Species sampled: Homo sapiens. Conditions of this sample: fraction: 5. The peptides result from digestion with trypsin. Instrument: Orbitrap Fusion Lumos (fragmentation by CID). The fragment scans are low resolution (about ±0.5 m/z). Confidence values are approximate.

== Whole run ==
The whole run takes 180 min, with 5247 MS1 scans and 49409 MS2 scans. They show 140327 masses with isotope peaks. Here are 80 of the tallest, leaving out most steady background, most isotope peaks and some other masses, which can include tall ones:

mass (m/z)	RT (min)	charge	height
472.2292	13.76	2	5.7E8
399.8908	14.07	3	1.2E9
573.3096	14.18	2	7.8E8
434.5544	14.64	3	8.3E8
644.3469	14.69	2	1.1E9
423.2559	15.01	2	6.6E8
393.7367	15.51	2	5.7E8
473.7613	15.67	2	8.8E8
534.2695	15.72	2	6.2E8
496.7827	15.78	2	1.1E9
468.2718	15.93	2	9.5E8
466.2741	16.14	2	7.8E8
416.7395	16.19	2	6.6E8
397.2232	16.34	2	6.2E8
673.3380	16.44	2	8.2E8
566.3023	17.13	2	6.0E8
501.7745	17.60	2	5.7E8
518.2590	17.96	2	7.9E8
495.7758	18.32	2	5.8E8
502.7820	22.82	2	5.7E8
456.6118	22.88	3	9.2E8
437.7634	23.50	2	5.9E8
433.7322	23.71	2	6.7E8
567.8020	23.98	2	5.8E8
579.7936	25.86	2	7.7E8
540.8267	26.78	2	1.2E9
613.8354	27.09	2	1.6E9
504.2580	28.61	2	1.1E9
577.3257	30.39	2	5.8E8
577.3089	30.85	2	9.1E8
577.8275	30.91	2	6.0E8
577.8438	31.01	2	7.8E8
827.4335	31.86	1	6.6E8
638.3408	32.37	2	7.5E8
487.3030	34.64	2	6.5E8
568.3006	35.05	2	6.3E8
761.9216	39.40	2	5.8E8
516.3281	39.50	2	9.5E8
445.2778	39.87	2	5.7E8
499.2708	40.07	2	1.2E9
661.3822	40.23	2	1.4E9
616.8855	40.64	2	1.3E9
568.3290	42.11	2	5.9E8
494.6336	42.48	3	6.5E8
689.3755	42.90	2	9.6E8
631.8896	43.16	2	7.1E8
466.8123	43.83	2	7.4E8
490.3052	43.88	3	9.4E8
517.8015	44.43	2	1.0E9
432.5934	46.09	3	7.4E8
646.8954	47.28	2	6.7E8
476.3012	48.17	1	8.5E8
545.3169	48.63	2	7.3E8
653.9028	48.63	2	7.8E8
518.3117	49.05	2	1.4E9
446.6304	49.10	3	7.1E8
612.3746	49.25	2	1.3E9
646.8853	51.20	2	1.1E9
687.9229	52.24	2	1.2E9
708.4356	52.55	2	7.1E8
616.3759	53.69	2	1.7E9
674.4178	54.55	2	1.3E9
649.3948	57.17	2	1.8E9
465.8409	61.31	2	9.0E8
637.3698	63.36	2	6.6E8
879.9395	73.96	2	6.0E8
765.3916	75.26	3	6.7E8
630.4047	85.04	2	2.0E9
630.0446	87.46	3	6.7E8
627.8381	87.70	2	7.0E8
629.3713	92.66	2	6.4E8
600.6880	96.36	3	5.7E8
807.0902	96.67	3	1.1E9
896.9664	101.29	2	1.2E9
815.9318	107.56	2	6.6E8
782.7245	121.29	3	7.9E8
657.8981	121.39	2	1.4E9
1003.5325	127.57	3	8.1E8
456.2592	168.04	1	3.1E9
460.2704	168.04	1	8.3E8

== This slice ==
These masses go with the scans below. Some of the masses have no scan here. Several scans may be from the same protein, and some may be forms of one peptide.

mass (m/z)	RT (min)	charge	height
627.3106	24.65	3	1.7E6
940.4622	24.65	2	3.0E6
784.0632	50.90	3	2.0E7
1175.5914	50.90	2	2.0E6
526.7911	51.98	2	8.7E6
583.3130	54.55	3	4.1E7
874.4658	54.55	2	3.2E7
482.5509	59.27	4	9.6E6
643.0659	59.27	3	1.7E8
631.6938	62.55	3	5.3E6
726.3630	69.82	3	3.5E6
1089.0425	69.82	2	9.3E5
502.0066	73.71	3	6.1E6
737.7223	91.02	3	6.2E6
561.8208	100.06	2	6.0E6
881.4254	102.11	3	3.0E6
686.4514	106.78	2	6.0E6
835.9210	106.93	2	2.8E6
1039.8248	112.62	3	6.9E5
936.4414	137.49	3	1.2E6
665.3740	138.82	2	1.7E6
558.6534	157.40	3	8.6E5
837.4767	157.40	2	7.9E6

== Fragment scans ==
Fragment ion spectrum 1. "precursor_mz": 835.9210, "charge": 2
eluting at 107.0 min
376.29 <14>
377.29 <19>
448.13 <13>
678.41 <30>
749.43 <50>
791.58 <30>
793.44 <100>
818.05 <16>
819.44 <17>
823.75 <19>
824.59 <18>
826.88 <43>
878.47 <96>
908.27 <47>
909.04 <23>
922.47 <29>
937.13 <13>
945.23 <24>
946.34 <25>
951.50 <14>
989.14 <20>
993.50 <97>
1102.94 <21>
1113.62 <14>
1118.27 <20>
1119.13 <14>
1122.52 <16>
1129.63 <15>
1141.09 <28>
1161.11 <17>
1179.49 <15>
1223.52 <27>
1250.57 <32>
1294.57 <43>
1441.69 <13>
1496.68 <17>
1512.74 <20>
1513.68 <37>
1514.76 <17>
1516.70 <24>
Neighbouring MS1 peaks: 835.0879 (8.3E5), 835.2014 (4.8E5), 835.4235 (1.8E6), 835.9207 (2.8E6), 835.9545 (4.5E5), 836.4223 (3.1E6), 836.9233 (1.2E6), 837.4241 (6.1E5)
Peptide: [+229.1629]-FATEDEAWAFVR (0.99)
What each peak is: 377.29 b(1)+, 678.41 y(5)+ or b(4)+, 749.43 y(6)+, 793.44 b(5)+, 826.88 precursor-H2O++, 878.47 y(7)+, 922.47 b(6)+, 993.50 y(8)+, 1122.52 y(9)+, 1179.49 b(8)+, 1223.52 y(10)+, 1250.57 b(9)+, 1294.57 y(11)+, 1496.68 b(11)+

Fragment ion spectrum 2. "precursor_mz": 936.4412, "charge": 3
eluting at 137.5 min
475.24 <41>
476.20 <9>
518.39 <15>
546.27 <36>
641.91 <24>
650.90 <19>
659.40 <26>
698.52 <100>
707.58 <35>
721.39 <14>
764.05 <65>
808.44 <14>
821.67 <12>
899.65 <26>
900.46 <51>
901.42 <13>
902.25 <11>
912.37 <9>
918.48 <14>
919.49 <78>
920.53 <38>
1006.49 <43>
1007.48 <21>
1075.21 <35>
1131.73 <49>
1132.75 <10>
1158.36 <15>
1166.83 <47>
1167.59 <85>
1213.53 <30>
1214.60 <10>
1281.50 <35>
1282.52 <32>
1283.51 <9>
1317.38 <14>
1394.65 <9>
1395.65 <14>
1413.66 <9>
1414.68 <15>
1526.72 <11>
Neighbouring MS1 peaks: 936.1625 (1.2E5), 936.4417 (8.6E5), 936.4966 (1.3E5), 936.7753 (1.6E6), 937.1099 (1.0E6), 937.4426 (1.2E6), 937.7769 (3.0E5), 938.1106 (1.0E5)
Peptide: [+229.1629]-SVSSMSEFESLLDC[+57.0215]SPYLAGGDAR (0.90)
What each peak is: 475.24 y(5)+, 476.20 y(5)+ 13C, 546.27 y(6)+, 650.90 b(10)++, 659.40 y(7)+, 707.58 b(11)++, 721.39 b(5)+, 764.05 b(12)++, 808.44 b(6)+, 821.67 b(13)++, 919.49 y(9)+, 920.53 y(9)+ 13C, 1006.49 y(10)+, 1007.48 y(10)+ 13C, 1075.21 b(17)++, 1131.73 b(18)++, 1166.83 b(19)++, 1213.53 b(9)+, 1214.60 b(9)+ 13C, 1281.50 y(12)+ or b(22)++, 1317.38 b(23)++, 1394.65 y(13)+, 1395.65 b(11)-H2O+, 1413.66 b(11)+, 1526.72 b(12)+

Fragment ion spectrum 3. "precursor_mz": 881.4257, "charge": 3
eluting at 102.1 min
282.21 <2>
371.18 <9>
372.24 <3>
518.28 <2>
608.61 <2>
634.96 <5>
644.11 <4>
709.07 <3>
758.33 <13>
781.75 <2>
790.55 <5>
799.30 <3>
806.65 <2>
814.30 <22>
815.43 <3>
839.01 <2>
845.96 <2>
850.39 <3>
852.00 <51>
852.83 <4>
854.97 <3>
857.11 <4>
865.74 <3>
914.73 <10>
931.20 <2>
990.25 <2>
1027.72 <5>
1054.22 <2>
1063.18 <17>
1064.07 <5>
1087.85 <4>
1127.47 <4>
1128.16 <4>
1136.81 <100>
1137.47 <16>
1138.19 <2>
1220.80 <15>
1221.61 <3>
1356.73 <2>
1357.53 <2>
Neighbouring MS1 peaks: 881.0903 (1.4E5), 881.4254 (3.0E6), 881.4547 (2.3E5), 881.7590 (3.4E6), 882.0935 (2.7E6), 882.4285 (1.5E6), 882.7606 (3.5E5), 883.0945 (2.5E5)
Peptide: [+229.1629]-TDK[+229.1629]SS[+79.9663]ASAPDVDDPEAFPALA (0.35) or [+229.1629]-TDK[+229.1629]SSAS[+79.9663]APDVDDPEAFPALA (0.30) or [+229.1629]-TDK[+229.1629]S[+79.9663]SASAPDVDDPEAFPALA (0.30) or [+229.1629]-T[+79.9663]DK[+229.1629]SSASAPDVDDPEAFPALA (0.05)
What each peak is (best match): 371.18 y(4)+, 518.28 y(5)+, 790.55 b(11)-H2O++, 799.30 b(11)++, 852.00 b(20)+++, 857.11 b(12)++, 865.74 b(13)-H3PO4++, 914.73 b(13)++, 1027.72 b(15)++, 1063.18 b(16)++, 1087.85 b(17)-H3PO4++, 1136.81 b(17)++, 1220.80 b(19)++, 1356.73 y(13)+

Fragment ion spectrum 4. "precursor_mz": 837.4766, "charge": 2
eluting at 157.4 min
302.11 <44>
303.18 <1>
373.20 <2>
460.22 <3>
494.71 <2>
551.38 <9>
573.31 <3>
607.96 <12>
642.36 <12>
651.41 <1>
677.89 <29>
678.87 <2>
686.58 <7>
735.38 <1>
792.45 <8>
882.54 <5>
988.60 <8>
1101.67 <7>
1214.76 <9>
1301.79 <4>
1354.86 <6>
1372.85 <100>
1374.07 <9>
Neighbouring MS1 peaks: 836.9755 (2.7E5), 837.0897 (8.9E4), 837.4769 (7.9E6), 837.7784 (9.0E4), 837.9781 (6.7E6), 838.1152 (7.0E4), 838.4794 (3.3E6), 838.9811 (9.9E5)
Peptide: [+229.1629]-VTASGFPVILSAPW (0.90)
What each peak is: 302.11 y(2)+, 373.20 y(3)+, 460.22 y(4)+, 573.31 y(5)+, 686.58 y(6)+, 792.45 b(6)+, 882.54 y(8)+, 988.60 b(8)+, 1101.67 b(9)+, 1214.76 b(10)+, 1301.79 b(11)+, 1354.86 b(12)-H2O+, 1372.85 b(12)+

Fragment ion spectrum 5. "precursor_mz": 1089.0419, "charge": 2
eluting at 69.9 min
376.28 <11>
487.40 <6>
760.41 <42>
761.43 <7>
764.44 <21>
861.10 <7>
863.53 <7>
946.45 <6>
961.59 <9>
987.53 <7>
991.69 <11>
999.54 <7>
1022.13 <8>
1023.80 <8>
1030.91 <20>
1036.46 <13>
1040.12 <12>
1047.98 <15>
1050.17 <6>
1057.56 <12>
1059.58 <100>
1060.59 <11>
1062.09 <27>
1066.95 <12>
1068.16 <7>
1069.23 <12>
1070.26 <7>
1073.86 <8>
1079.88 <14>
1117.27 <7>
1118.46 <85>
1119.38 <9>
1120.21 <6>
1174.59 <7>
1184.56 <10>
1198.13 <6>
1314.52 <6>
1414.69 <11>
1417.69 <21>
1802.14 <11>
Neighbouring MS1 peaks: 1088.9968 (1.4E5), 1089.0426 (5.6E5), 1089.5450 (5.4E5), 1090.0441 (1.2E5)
Peptide: [+229.1629]-QEGTDNEDPVVC[+57.0215]LDK[+229.1629] (0.99)
What each peak is: 376.28 y(1)+, 487.40 b(2)+, 760.41 b(5)+, 761.43 b(5)+ 13C, 764.44 y(4)+, 863.53 y(5)+, 1059.58 y(7)+, 1060.59 y(7)+ 13C, 1079.88 precursor-H2O++, 1118.46 b(8)+, 1119.38 b(8)+ 13C, 1174.59 y(8)+, 1314.52 b(10)+, 1417.69 y(10)+

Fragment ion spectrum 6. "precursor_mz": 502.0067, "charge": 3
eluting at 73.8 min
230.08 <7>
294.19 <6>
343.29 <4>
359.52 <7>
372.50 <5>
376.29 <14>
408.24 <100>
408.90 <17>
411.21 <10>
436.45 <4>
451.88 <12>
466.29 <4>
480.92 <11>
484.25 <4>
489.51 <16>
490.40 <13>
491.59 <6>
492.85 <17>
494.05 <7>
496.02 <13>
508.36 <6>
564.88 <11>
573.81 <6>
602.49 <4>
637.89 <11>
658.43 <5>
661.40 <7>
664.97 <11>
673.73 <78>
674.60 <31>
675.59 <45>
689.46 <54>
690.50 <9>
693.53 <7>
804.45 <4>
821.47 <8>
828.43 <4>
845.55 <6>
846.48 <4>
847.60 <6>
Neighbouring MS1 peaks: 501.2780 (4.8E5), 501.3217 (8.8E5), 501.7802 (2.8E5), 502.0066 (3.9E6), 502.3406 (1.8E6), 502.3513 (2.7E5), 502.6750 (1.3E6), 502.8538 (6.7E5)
Peptide: [+229.1629]-K[+229.1629]LDSLLK[+229.1629] (0.85) or [+229.1629]-K[+229.1629]LDSLIK[+229.1629] (0.10)
What each peak is (best match): 294.19 b(1)++, 376.29 y(1)+, 408.24 b(3)++, 451.88 b(4)++, 489.51 y(2)+, 496.02 precursor-H2O+++, 508.36 b(5)++, 564.88 b(6)++, 602.49 y(3)+, 689.46 y(4)+, 690.50 y(4)+ 13C, 804.45 y(5)+

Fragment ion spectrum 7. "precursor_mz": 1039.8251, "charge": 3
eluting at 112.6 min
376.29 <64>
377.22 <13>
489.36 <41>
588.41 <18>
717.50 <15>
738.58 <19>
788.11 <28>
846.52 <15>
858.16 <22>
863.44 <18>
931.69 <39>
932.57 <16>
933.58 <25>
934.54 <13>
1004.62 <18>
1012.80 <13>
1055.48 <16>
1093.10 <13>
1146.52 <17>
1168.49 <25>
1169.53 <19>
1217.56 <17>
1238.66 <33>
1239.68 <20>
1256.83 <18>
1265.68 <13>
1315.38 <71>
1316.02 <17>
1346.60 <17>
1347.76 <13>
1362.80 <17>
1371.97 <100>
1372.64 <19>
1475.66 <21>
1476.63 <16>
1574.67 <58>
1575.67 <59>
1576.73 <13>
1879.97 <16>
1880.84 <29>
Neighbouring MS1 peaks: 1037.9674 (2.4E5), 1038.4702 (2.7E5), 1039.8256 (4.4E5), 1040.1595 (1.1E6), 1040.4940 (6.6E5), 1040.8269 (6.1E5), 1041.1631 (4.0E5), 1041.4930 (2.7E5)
Peptide: [+229.1629]-NWDQEDEAEEVGTFSM[+15.9949]ASEEVLK[+229.1629] (0.99)
What each peak is: 376.29 y(1)+, 377.22 y(1)+ 13C, 489.36 y(2)+, 588.41 y(3)+, 717.50 y(4)+, 738.58 b(10)++, 788.11 b(11)++, 846.52 y(5)+, 858.16 b(13)-H2O++, 931.69 b(14)-H2O++, 933.58 y(6)+, 934.54 y(6)+ 13C, 1004.62 y(7)+, 1093.10 b(17)++, 1146.52 b(7)+, 1217.56 b(8)+, 1238.66 y(9)+, 1239.68 y(9)+ 13C, 1256.83 b(20)-H2O++, 1265.68 b(20)++, 1315.38 b(21)++, 1346.60 b(9)+, 1347.76 b(9)+ 13C, 1362.80 b(22)-H2O++, 1371.97 b(22)++, 1475.66 b(10)+, 1476.63 b(10)+ 13C, 1574.67 b(11)+, 1575.67 b(11)+ 13C, 1879.97 b(14)+

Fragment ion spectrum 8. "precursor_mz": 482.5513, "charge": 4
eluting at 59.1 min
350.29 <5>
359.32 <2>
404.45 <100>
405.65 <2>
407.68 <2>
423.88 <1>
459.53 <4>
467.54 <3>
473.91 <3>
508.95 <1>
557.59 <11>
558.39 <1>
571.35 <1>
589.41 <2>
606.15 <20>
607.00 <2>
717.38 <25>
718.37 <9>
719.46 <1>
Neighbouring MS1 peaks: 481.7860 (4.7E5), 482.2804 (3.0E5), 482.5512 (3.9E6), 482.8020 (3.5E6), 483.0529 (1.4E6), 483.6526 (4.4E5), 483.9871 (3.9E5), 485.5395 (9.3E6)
Peptide: [+229.1629]-EETQPPVALK[+229.1629]K[+229.1629] (0.99)
What each peak is: 404.45 y(7)+++, 459.53 y(4)++, 557.59 y(6)++, 606.15 y(7)++, 717.38 b(4)+, 718.37 b(4)+ 13C

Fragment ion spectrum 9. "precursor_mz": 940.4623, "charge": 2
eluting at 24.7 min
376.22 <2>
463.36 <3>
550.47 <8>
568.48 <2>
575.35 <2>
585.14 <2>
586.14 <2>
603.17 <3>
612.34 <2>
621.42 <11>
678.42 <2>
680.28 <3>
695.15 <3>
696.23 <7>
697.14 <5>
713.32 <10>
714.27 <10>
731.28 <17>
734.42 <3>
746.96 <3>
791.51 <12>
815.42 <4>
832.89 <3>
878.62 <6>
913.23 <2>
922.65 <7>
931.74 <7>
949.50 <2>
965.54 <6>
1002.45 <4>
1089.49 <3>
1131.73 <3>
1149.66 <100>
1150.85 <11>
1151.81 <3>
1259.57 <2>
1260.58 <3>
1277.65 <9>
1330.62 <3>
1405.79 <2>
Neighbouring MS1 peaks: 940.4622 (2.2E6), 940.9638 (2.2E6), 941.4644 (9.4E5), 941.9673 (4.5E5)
Peptide: TNGDSQQPSSSGLASSK[+229.1629] (0.99)
What each peak is: 376.22 y(1)+, 463.36 y(2)+, 550.47 y(3)+, 603.17 b(6)+, 621.42 y(4)+, 713.32 b(7)-H2O+, 731.28 b(7)+, 734.42 y(5)+, 746.96 y(13)++, 791.51 y(6)+, 832.89 y(15)++, 878.62 y(7)+, 965.54 y(8)+, 1002.45 b(10)+, 1089.49 b(11)+, 1131.73 y(10)-H2O+, 1149.66 y(10)+, 1150.85 y(10)+ 13C, 1259.57 b(13)+, 1277.65 y(11)+, 1330.62 b(14)+, 1405.79 y(12)+

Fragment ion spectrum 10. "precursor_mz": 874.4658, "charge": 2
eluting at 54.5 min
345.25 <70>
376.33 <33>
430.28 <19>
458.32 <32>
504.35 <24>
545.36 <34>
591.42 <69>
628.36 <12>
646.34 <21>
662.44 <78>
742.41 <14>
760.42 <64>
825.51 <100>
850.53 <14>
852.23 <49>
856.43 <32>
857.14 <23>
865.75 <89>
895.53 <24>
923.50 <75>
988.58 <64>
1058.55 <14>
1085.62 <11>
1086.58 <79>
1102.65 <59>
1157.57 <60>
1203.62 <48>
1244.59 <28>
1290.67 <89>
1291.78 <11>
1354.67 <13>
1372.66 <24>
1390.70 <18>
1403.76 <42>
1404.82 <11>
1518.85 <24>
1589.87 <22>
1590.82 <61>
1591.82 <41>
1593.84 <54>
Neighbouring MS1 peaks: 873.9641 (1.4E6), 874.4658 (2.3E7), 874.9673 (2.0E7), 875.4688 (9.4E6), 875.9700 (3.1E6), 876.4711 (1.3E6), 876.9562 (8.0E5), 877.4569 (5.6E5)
Peptide: [+229.1629]-DISTNYYASQK[+229.1629] (0.99)
What each peak is: 345.25 b(1)+, 376.33 y(1)+, 430.28 a(2)+, 458.32 b(2)+, 504.35 y(2)+, 545.36 b(3)+, 591.42 y(3)+, 628.36 b(4)-H2O+, 646.34 b(4)+, 662.44 y(4)+, 742.41 b(5)-H2O+, 760.42 b(5)+, 825.51 y(5)+, 865.75 precursor-H2O++, 895.53 a(6)+, 923.50 b(6)+, 988.58 y(6)+, 1058.55 a(7)+, 1085.62 y(7)-NH3+, 1086.58 b(7)+, 1102.65 y(7)+, 1157.57 b(8)+, 1203.62 y(8)+, 1244.59 b(9)+, 1290.67 y(9)+, 1291.78 y(9)+ 13C, 1354.67 b(10)-H2O+, 1372.66 b(10)+, 1403.76 y(10)+, 1404.82 y(10)+ 13C

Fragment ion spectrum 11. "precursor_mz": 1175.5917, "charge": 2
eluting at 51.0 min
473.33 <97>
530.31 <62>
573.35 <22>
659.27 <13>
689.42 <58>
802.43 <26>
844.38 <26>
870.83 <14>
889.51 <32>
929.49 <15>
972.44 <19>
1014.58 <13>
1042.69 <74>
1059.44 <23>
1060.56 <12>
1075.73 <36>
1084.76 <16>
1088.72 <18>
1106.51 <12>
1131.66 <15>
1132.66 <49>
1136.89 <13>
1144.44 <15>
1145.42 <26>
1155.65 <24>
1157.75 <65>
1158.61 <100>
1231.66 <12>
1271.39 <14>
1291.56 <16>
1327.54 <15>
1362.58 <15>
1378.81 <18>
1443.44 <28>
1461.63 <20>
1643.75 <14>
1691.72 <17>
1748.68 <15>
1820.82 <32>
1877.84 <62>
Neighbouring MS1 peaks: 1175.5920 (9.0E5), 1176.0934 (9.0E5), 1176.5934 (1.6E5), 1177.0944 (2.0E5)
Peptide: [+229.1629]-ANDEANQSDTSVSLSEPK[+229.1629] (0.99)
What each peak is: 473.33 y(2)+, 530.31 b(3)+, 659.27 b(4)+, 689.42 y(4)+, 802.43 y(5)+, 844.38 b(6)+, 889.51 y(6)+, 972.44 b(7)+, 1059.44 b(8)+, 1060.56 b(8)+ 13C, 1075.73 y(8)+, 1291.56 y(10)+, 1362.58 b(11)+, 1378.81 y(11)+, 1461.63 b(12)+, 1643.75 b(14)-H2O+, 1691.72 y(14)+, 1748.68 b(15)+, 1820.82 y(15)+, 1877.84 b(16)+

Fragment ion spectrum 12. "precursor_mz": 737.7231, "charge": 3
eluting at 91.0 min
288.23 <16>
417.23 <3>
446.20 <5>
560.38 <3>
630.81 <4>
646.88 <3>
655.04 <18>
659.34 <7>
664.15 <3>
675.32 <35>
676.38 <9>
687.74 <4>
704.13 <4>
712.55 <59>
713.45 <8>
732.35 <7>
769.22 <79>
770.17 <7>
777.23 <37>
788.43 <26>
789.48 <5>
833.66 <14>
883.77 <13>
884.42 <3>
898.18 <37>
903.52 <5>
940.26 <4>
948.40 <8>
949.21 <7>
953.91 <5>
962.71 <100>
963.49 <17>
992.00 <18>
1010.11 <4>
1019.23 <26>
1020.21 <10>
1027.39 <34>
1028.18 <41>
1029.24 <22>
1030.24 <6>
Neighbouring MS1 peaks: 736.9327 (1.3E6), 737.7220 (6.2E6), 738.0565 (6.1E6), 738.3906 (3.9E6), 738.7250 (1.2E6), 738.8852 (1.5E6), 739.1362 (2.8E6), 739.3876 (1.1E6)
Peptide: [+229.1629]-SENDYLK[+229.1629]DEIEELR (0.99)
What each peak is: 288.23 y(2)+, 417.23 y(3)+, 446.20 b(2)+, 560.38 b(3)+, 630.81 y(8)++, 655.04 b(7)++, 659.34 y(5)+, 675.32 b(4)+, 676.38 b(4)+ 13C, 687.74 y(9)++, 712.55 b(8)++, 769.22 y(10)++, 777.23 b(9)++, 788.43 y(6)+, 789.48 y(6)+ 13C, 833.66 b(10)++, 883.77 y(12)++, 898.18 b(11)++, 903.52 y(7)+, 962.71 b(12)++, 1010.11 b(13)-H2O++, 1019.23 b(13)++

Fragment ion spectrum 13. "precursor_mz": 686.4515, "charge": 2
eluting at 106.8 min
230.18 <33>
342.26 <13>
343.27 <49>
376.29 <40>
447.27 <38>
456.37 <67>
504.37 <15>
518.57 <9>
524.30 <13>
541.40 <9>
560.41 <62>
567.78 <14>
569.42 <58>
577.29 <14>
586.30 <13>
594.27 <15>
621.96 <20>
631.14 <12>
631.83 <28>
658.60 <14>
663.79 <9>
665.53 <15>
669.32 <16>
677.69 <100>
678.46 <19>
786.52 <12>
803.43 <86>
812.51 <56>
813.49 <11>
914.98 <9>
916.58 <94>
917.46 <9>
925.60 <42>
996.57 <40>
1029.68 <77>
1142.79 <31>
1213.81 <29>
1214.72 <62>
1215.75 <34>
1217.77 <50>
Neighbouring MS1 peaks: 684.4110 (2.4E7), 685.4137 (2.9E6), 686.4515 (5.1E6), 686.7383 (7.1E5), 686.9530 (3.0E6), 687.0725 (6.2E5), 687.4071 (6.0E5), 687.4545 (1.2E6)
Peptide: [+229.1629]-LLLNELAK[+229.1629] (0.99)
What each peak is: 343.27 b(1)+, 376.29 y(1)+, 447.27 y(2)+, 456.37 b(2)+, 541.40 a(3)+, 560.41 y(3)+, 569.42 b(3)+, 665.53 b(4)-H2O+, 677.69 precursor-H2O++, 786.52 y(5)-NH3+, 803.43 y(5)+, 812.51 b(5)+, 813.49 b(5)+ 13C, 916.58 y(6)+, 917.46 y(6)+ 13C, 925.60 b(6)+, 996.57 b(7)+, 1029.68 y(7)+

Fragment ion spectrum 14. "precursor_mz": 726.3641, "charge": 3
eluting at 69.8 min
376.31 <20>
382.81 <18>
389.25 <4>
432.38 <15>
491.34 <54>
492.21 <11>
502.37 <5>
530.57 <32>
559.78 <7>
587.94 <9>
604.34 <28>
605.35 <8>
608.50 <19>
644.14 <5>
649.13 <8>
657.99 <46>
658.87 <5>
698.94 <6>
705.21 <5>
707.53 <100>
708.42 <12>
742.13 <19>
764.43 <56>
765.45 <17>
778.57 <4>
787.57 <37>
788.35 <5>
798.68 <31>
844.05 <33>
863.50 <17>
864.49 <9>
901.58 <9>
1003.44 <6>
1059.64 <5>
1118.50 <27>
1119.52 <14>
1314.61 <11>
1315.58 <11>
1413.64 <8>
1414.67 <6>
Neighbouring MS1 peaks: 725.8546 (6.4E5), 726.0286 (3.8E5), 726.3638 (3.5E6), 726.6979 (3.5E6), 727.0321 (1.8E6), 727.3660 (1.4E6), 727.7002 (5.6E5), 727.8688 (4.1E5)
Same neutral mass as scan 5, in a different charge state and at about the same time. The peaks in common include that scan's b(8)+, b(10)+, y(1)+, y(4)+, y(5)+ and y(7)+.
Peptide: [+229.1629]-QEGTDNEDPVVC[+57.0215]LDK[+229.1629] (0.99)
What each peak is: 376.31 y(1)+, 382.81 y(4)++, 432.38 y(5)++, 491.34 y(2)+, 492.21 y(2)+ 13C, 502.37 b(7)++, 530.57 y(7)++, 559.78 b(8)++, 587.94 y(8)++, 604.34 y(3)+, 605.35 y(3)+ 13C, 608.50 b(9)++, 657.99 b(10)++, 707.53 b(11)++, 764.43 y(4)+, 765.45 y(4)+ 13C, 778.57 b(12)-H2O++, 787.57 b(12)++, 844.05 b(13)++, 863.50 y(5)+, 864.49 y(5)+ 13C, 901.58 b(14)++ or y(14)-H2O++, 1003.44 b(7)+, 1059.64 y(7)+, 1118.50 b(8)+, 1119.52 b(8)+ 13C, 1314.61 b(10)+, 1315.58 b(10)+ 13C, 1413.64 b(11)+, 1414.67 b(11)+ 13C

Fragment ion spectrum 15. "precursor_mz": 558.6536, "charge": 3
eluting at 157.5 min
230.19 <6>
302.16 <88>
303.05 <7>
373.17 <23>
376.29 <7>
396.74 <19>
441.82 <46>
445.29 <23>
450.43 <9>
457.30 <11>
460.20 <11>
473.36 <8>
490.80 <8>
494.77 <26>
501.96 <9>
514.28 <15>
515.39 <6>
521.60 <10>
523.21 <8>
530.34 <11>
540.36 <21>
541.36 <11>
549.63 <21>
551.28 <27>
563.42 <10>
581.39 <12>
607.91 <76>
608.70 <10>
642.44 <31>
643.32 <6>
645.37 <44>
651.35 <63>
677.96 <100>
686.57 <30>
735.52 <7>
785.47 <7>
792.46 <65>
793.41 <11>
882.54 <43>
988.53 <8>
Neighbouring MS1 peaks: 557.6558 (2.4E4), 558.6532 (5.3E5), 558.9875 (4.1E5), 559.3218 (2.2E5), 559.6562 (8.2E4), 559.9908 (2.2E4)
Same neutral mass as scan 4, in a different charge state and at about the same time. The peaks in common include scan 4's b(6)+, b(8)+, y(2)+, y(3)+, y(4)+ and y(8)+.
Peptide: [+229.1629]-VTASGFPVILSAPW (0.99)
What each peak is: 302.16 y(2)+, 373.17 y(3)+, 396.74 b(6)++, 445.29 b(7)++, 460.20 y(4)+, 473.36 a(3)+, 494.77 b(8)++, 551.28 b(9)++, 607.91 b(10)++, 642.44 b(11)-H2O++, 645.37 b(5)+, 651.35 b(11)++, 677.96 b(12)-H2O++, 686.57 y(6)+ or b(12)++, 735.52 b(13)++, 785.47 y(7)+, 792.46 b(6)+, 793.41 b(6)+ 13C, 882.54 y(8)+, 988.53 b(8)+

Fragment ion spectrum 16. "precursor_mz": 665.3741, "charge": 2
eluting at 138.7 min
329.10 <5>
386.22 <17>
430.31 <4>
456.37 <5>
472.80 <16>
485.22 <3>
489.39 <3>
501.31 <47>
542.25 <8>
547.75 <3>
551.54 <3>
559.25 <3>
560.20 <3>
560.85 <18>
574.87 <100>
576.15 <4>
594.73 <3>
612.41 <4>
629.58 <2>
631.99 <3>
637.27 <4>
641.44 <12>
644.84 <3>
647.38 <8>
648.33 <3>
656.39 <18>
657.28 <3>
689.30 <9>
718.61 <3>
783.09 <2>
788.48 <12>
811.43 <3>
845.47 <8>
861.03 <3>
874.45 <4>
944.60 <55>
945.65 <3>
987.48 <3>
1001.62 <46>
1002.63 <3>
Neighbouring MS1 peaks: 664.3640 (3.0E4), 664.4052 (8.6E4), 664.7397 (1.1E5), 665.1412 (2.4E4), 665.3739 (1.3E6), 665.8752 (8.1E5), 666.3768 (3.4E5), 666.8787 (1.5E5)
Peptide: [+229.1629]-LIGQFGVGFY (0.95)
What each peak is: 329.10 y(2)+, 386.22 y(3)+, 456.37 b(2)+, 485.22 y(4)+, 542.25 y(5)+, 641.44 b(4)+, 656.39 precursor-H2O++, 689.30 y(6)+, 788.48 b(5)+, 845.47 b(6)+, 874.45 y(8)+, 944.60 b(7)+, 945.65 b(7)+ 13C, 987.48 y(9)+, 1001.62 b(8)+, 1002.63 b(8)+ 13C

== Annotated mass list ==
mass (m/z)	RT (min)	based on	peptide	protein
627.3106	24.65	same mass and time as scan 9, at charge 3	TNGDSQQPSSSGLASSK[+229.1629]	NUP50
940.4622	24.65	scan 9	TNGDSQQPSSSGLASSK[+229.1629]	NUP50
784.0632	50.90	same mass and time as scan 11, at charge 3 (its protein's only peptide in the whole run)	[+229.1629]-ANDEANQSDTSVSLSEPK[+229.1629]	CEP43 (rests on one peptide)
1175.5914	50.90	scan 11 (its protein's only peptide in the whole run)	[+229.1629]-ANDEANQSDTSVSLSEPK[+229.1629]	CEP43 (rests on one peptide)
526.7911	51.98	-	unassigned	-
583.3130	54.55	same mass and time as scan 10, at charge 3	[+229.1629]-DISTNYYASQK[+229.1629]	HSP90B1
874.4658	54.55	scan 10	[+229.1629]-DISTNYYASQK[+229.1629]	HSP90B1
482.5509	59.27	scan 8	[+229.1629]-EETQPPVALK[+229.1629]K[+229.1629]	SERBP1
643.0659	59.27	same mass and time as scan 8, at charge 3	[+229.1629]-EETQPPVALK[+229.1629]K[+229.1629]	SERBP1
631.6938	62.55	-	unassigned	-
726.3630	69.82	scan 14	[+229.1629]-QEGTDNEDPVVC[+57.0215]LDK[+229.1629]	KIAA1217
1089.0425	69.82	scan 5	[+229.1629]-QEGTDNEDPVVC[+57.0215]LDK[+229.1629]	KIAA1217
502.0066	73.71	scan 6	[+229.1629]-K[+229.1629]LDSLLK[+229.1629]	KIAA1217 (or a close relative)
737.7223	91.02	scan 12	[+229.1629]-SENDYLK[+229.1629]DEIEELR	MTCL2
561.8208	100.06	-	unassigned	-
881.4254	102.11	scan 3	[+229.1629]-TDK[+229.1629]SS[+79.9663]ASAPDVDDPEAFPALA (site uncertain)	SERBP1
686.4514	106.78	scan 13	[+229.1629]-LLLNELAK[+229.1629]	MTCL2
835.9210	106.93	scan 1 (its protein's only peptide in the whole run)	[+229.1629]-FATEDEAWAFVR	RNASEH1 (rests on one peptide)
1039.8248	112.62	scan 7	[+229.1629]-NWDQEDEAEEVGTFSM[+15.9949]ASEEVLK[+229.1629]	NUP50
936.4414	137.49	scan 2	[+229.1629]-SVSSMSEFESLLDC[+57.0215]SPYLAGGDAR	MTCL2
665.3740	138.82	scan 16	[+229.1629]-LIGQFGVGFY	HSP90B1 (or a close relative)
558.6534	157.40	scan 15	[+229.1629]-VTASGFPVILSAPW	HEXB
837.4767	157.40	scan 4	[+229.1629]-VTASGFPVILSAPW	HEXB

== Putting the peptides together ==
- Scans 2, 12 and 13: 3 peptides of Microtubule cross-linking factor 2 (MTCL2, O94964). These scans cover residues 223-236, 539-546 and 1164-1187 of its 1661 residues.
- Scans 3 and 8: 2 peptides of SERPINE1 mRNA-binding protein 1 (SERBP1, Q8NC51). These scans cover residues 93-103 and 388-408 of its 408 residues.
- Scans 5, 6 and 14: 2 peptides of Sickle tail protein homolog (KIAA1217, Q5T5P2). These scans cover residues 799-805 and 1426-1440 of its 1943 residues. 1 of the peptides could also come from a close relative.
- Scans 7 and 9: 2 peptides of Nuclear pore complex protein Nup50 (NUP50, Q9UKX7). These scans cover residues 14-36 and 133-149 of its 468 residues.
- Scans 10 and 16: 2 peptides of Endoplasmin (HSP90B1, P14625). These scans cover residues 191-200 and 672-682 of its 803 residues. 1 of the peptides could also come from a close relative.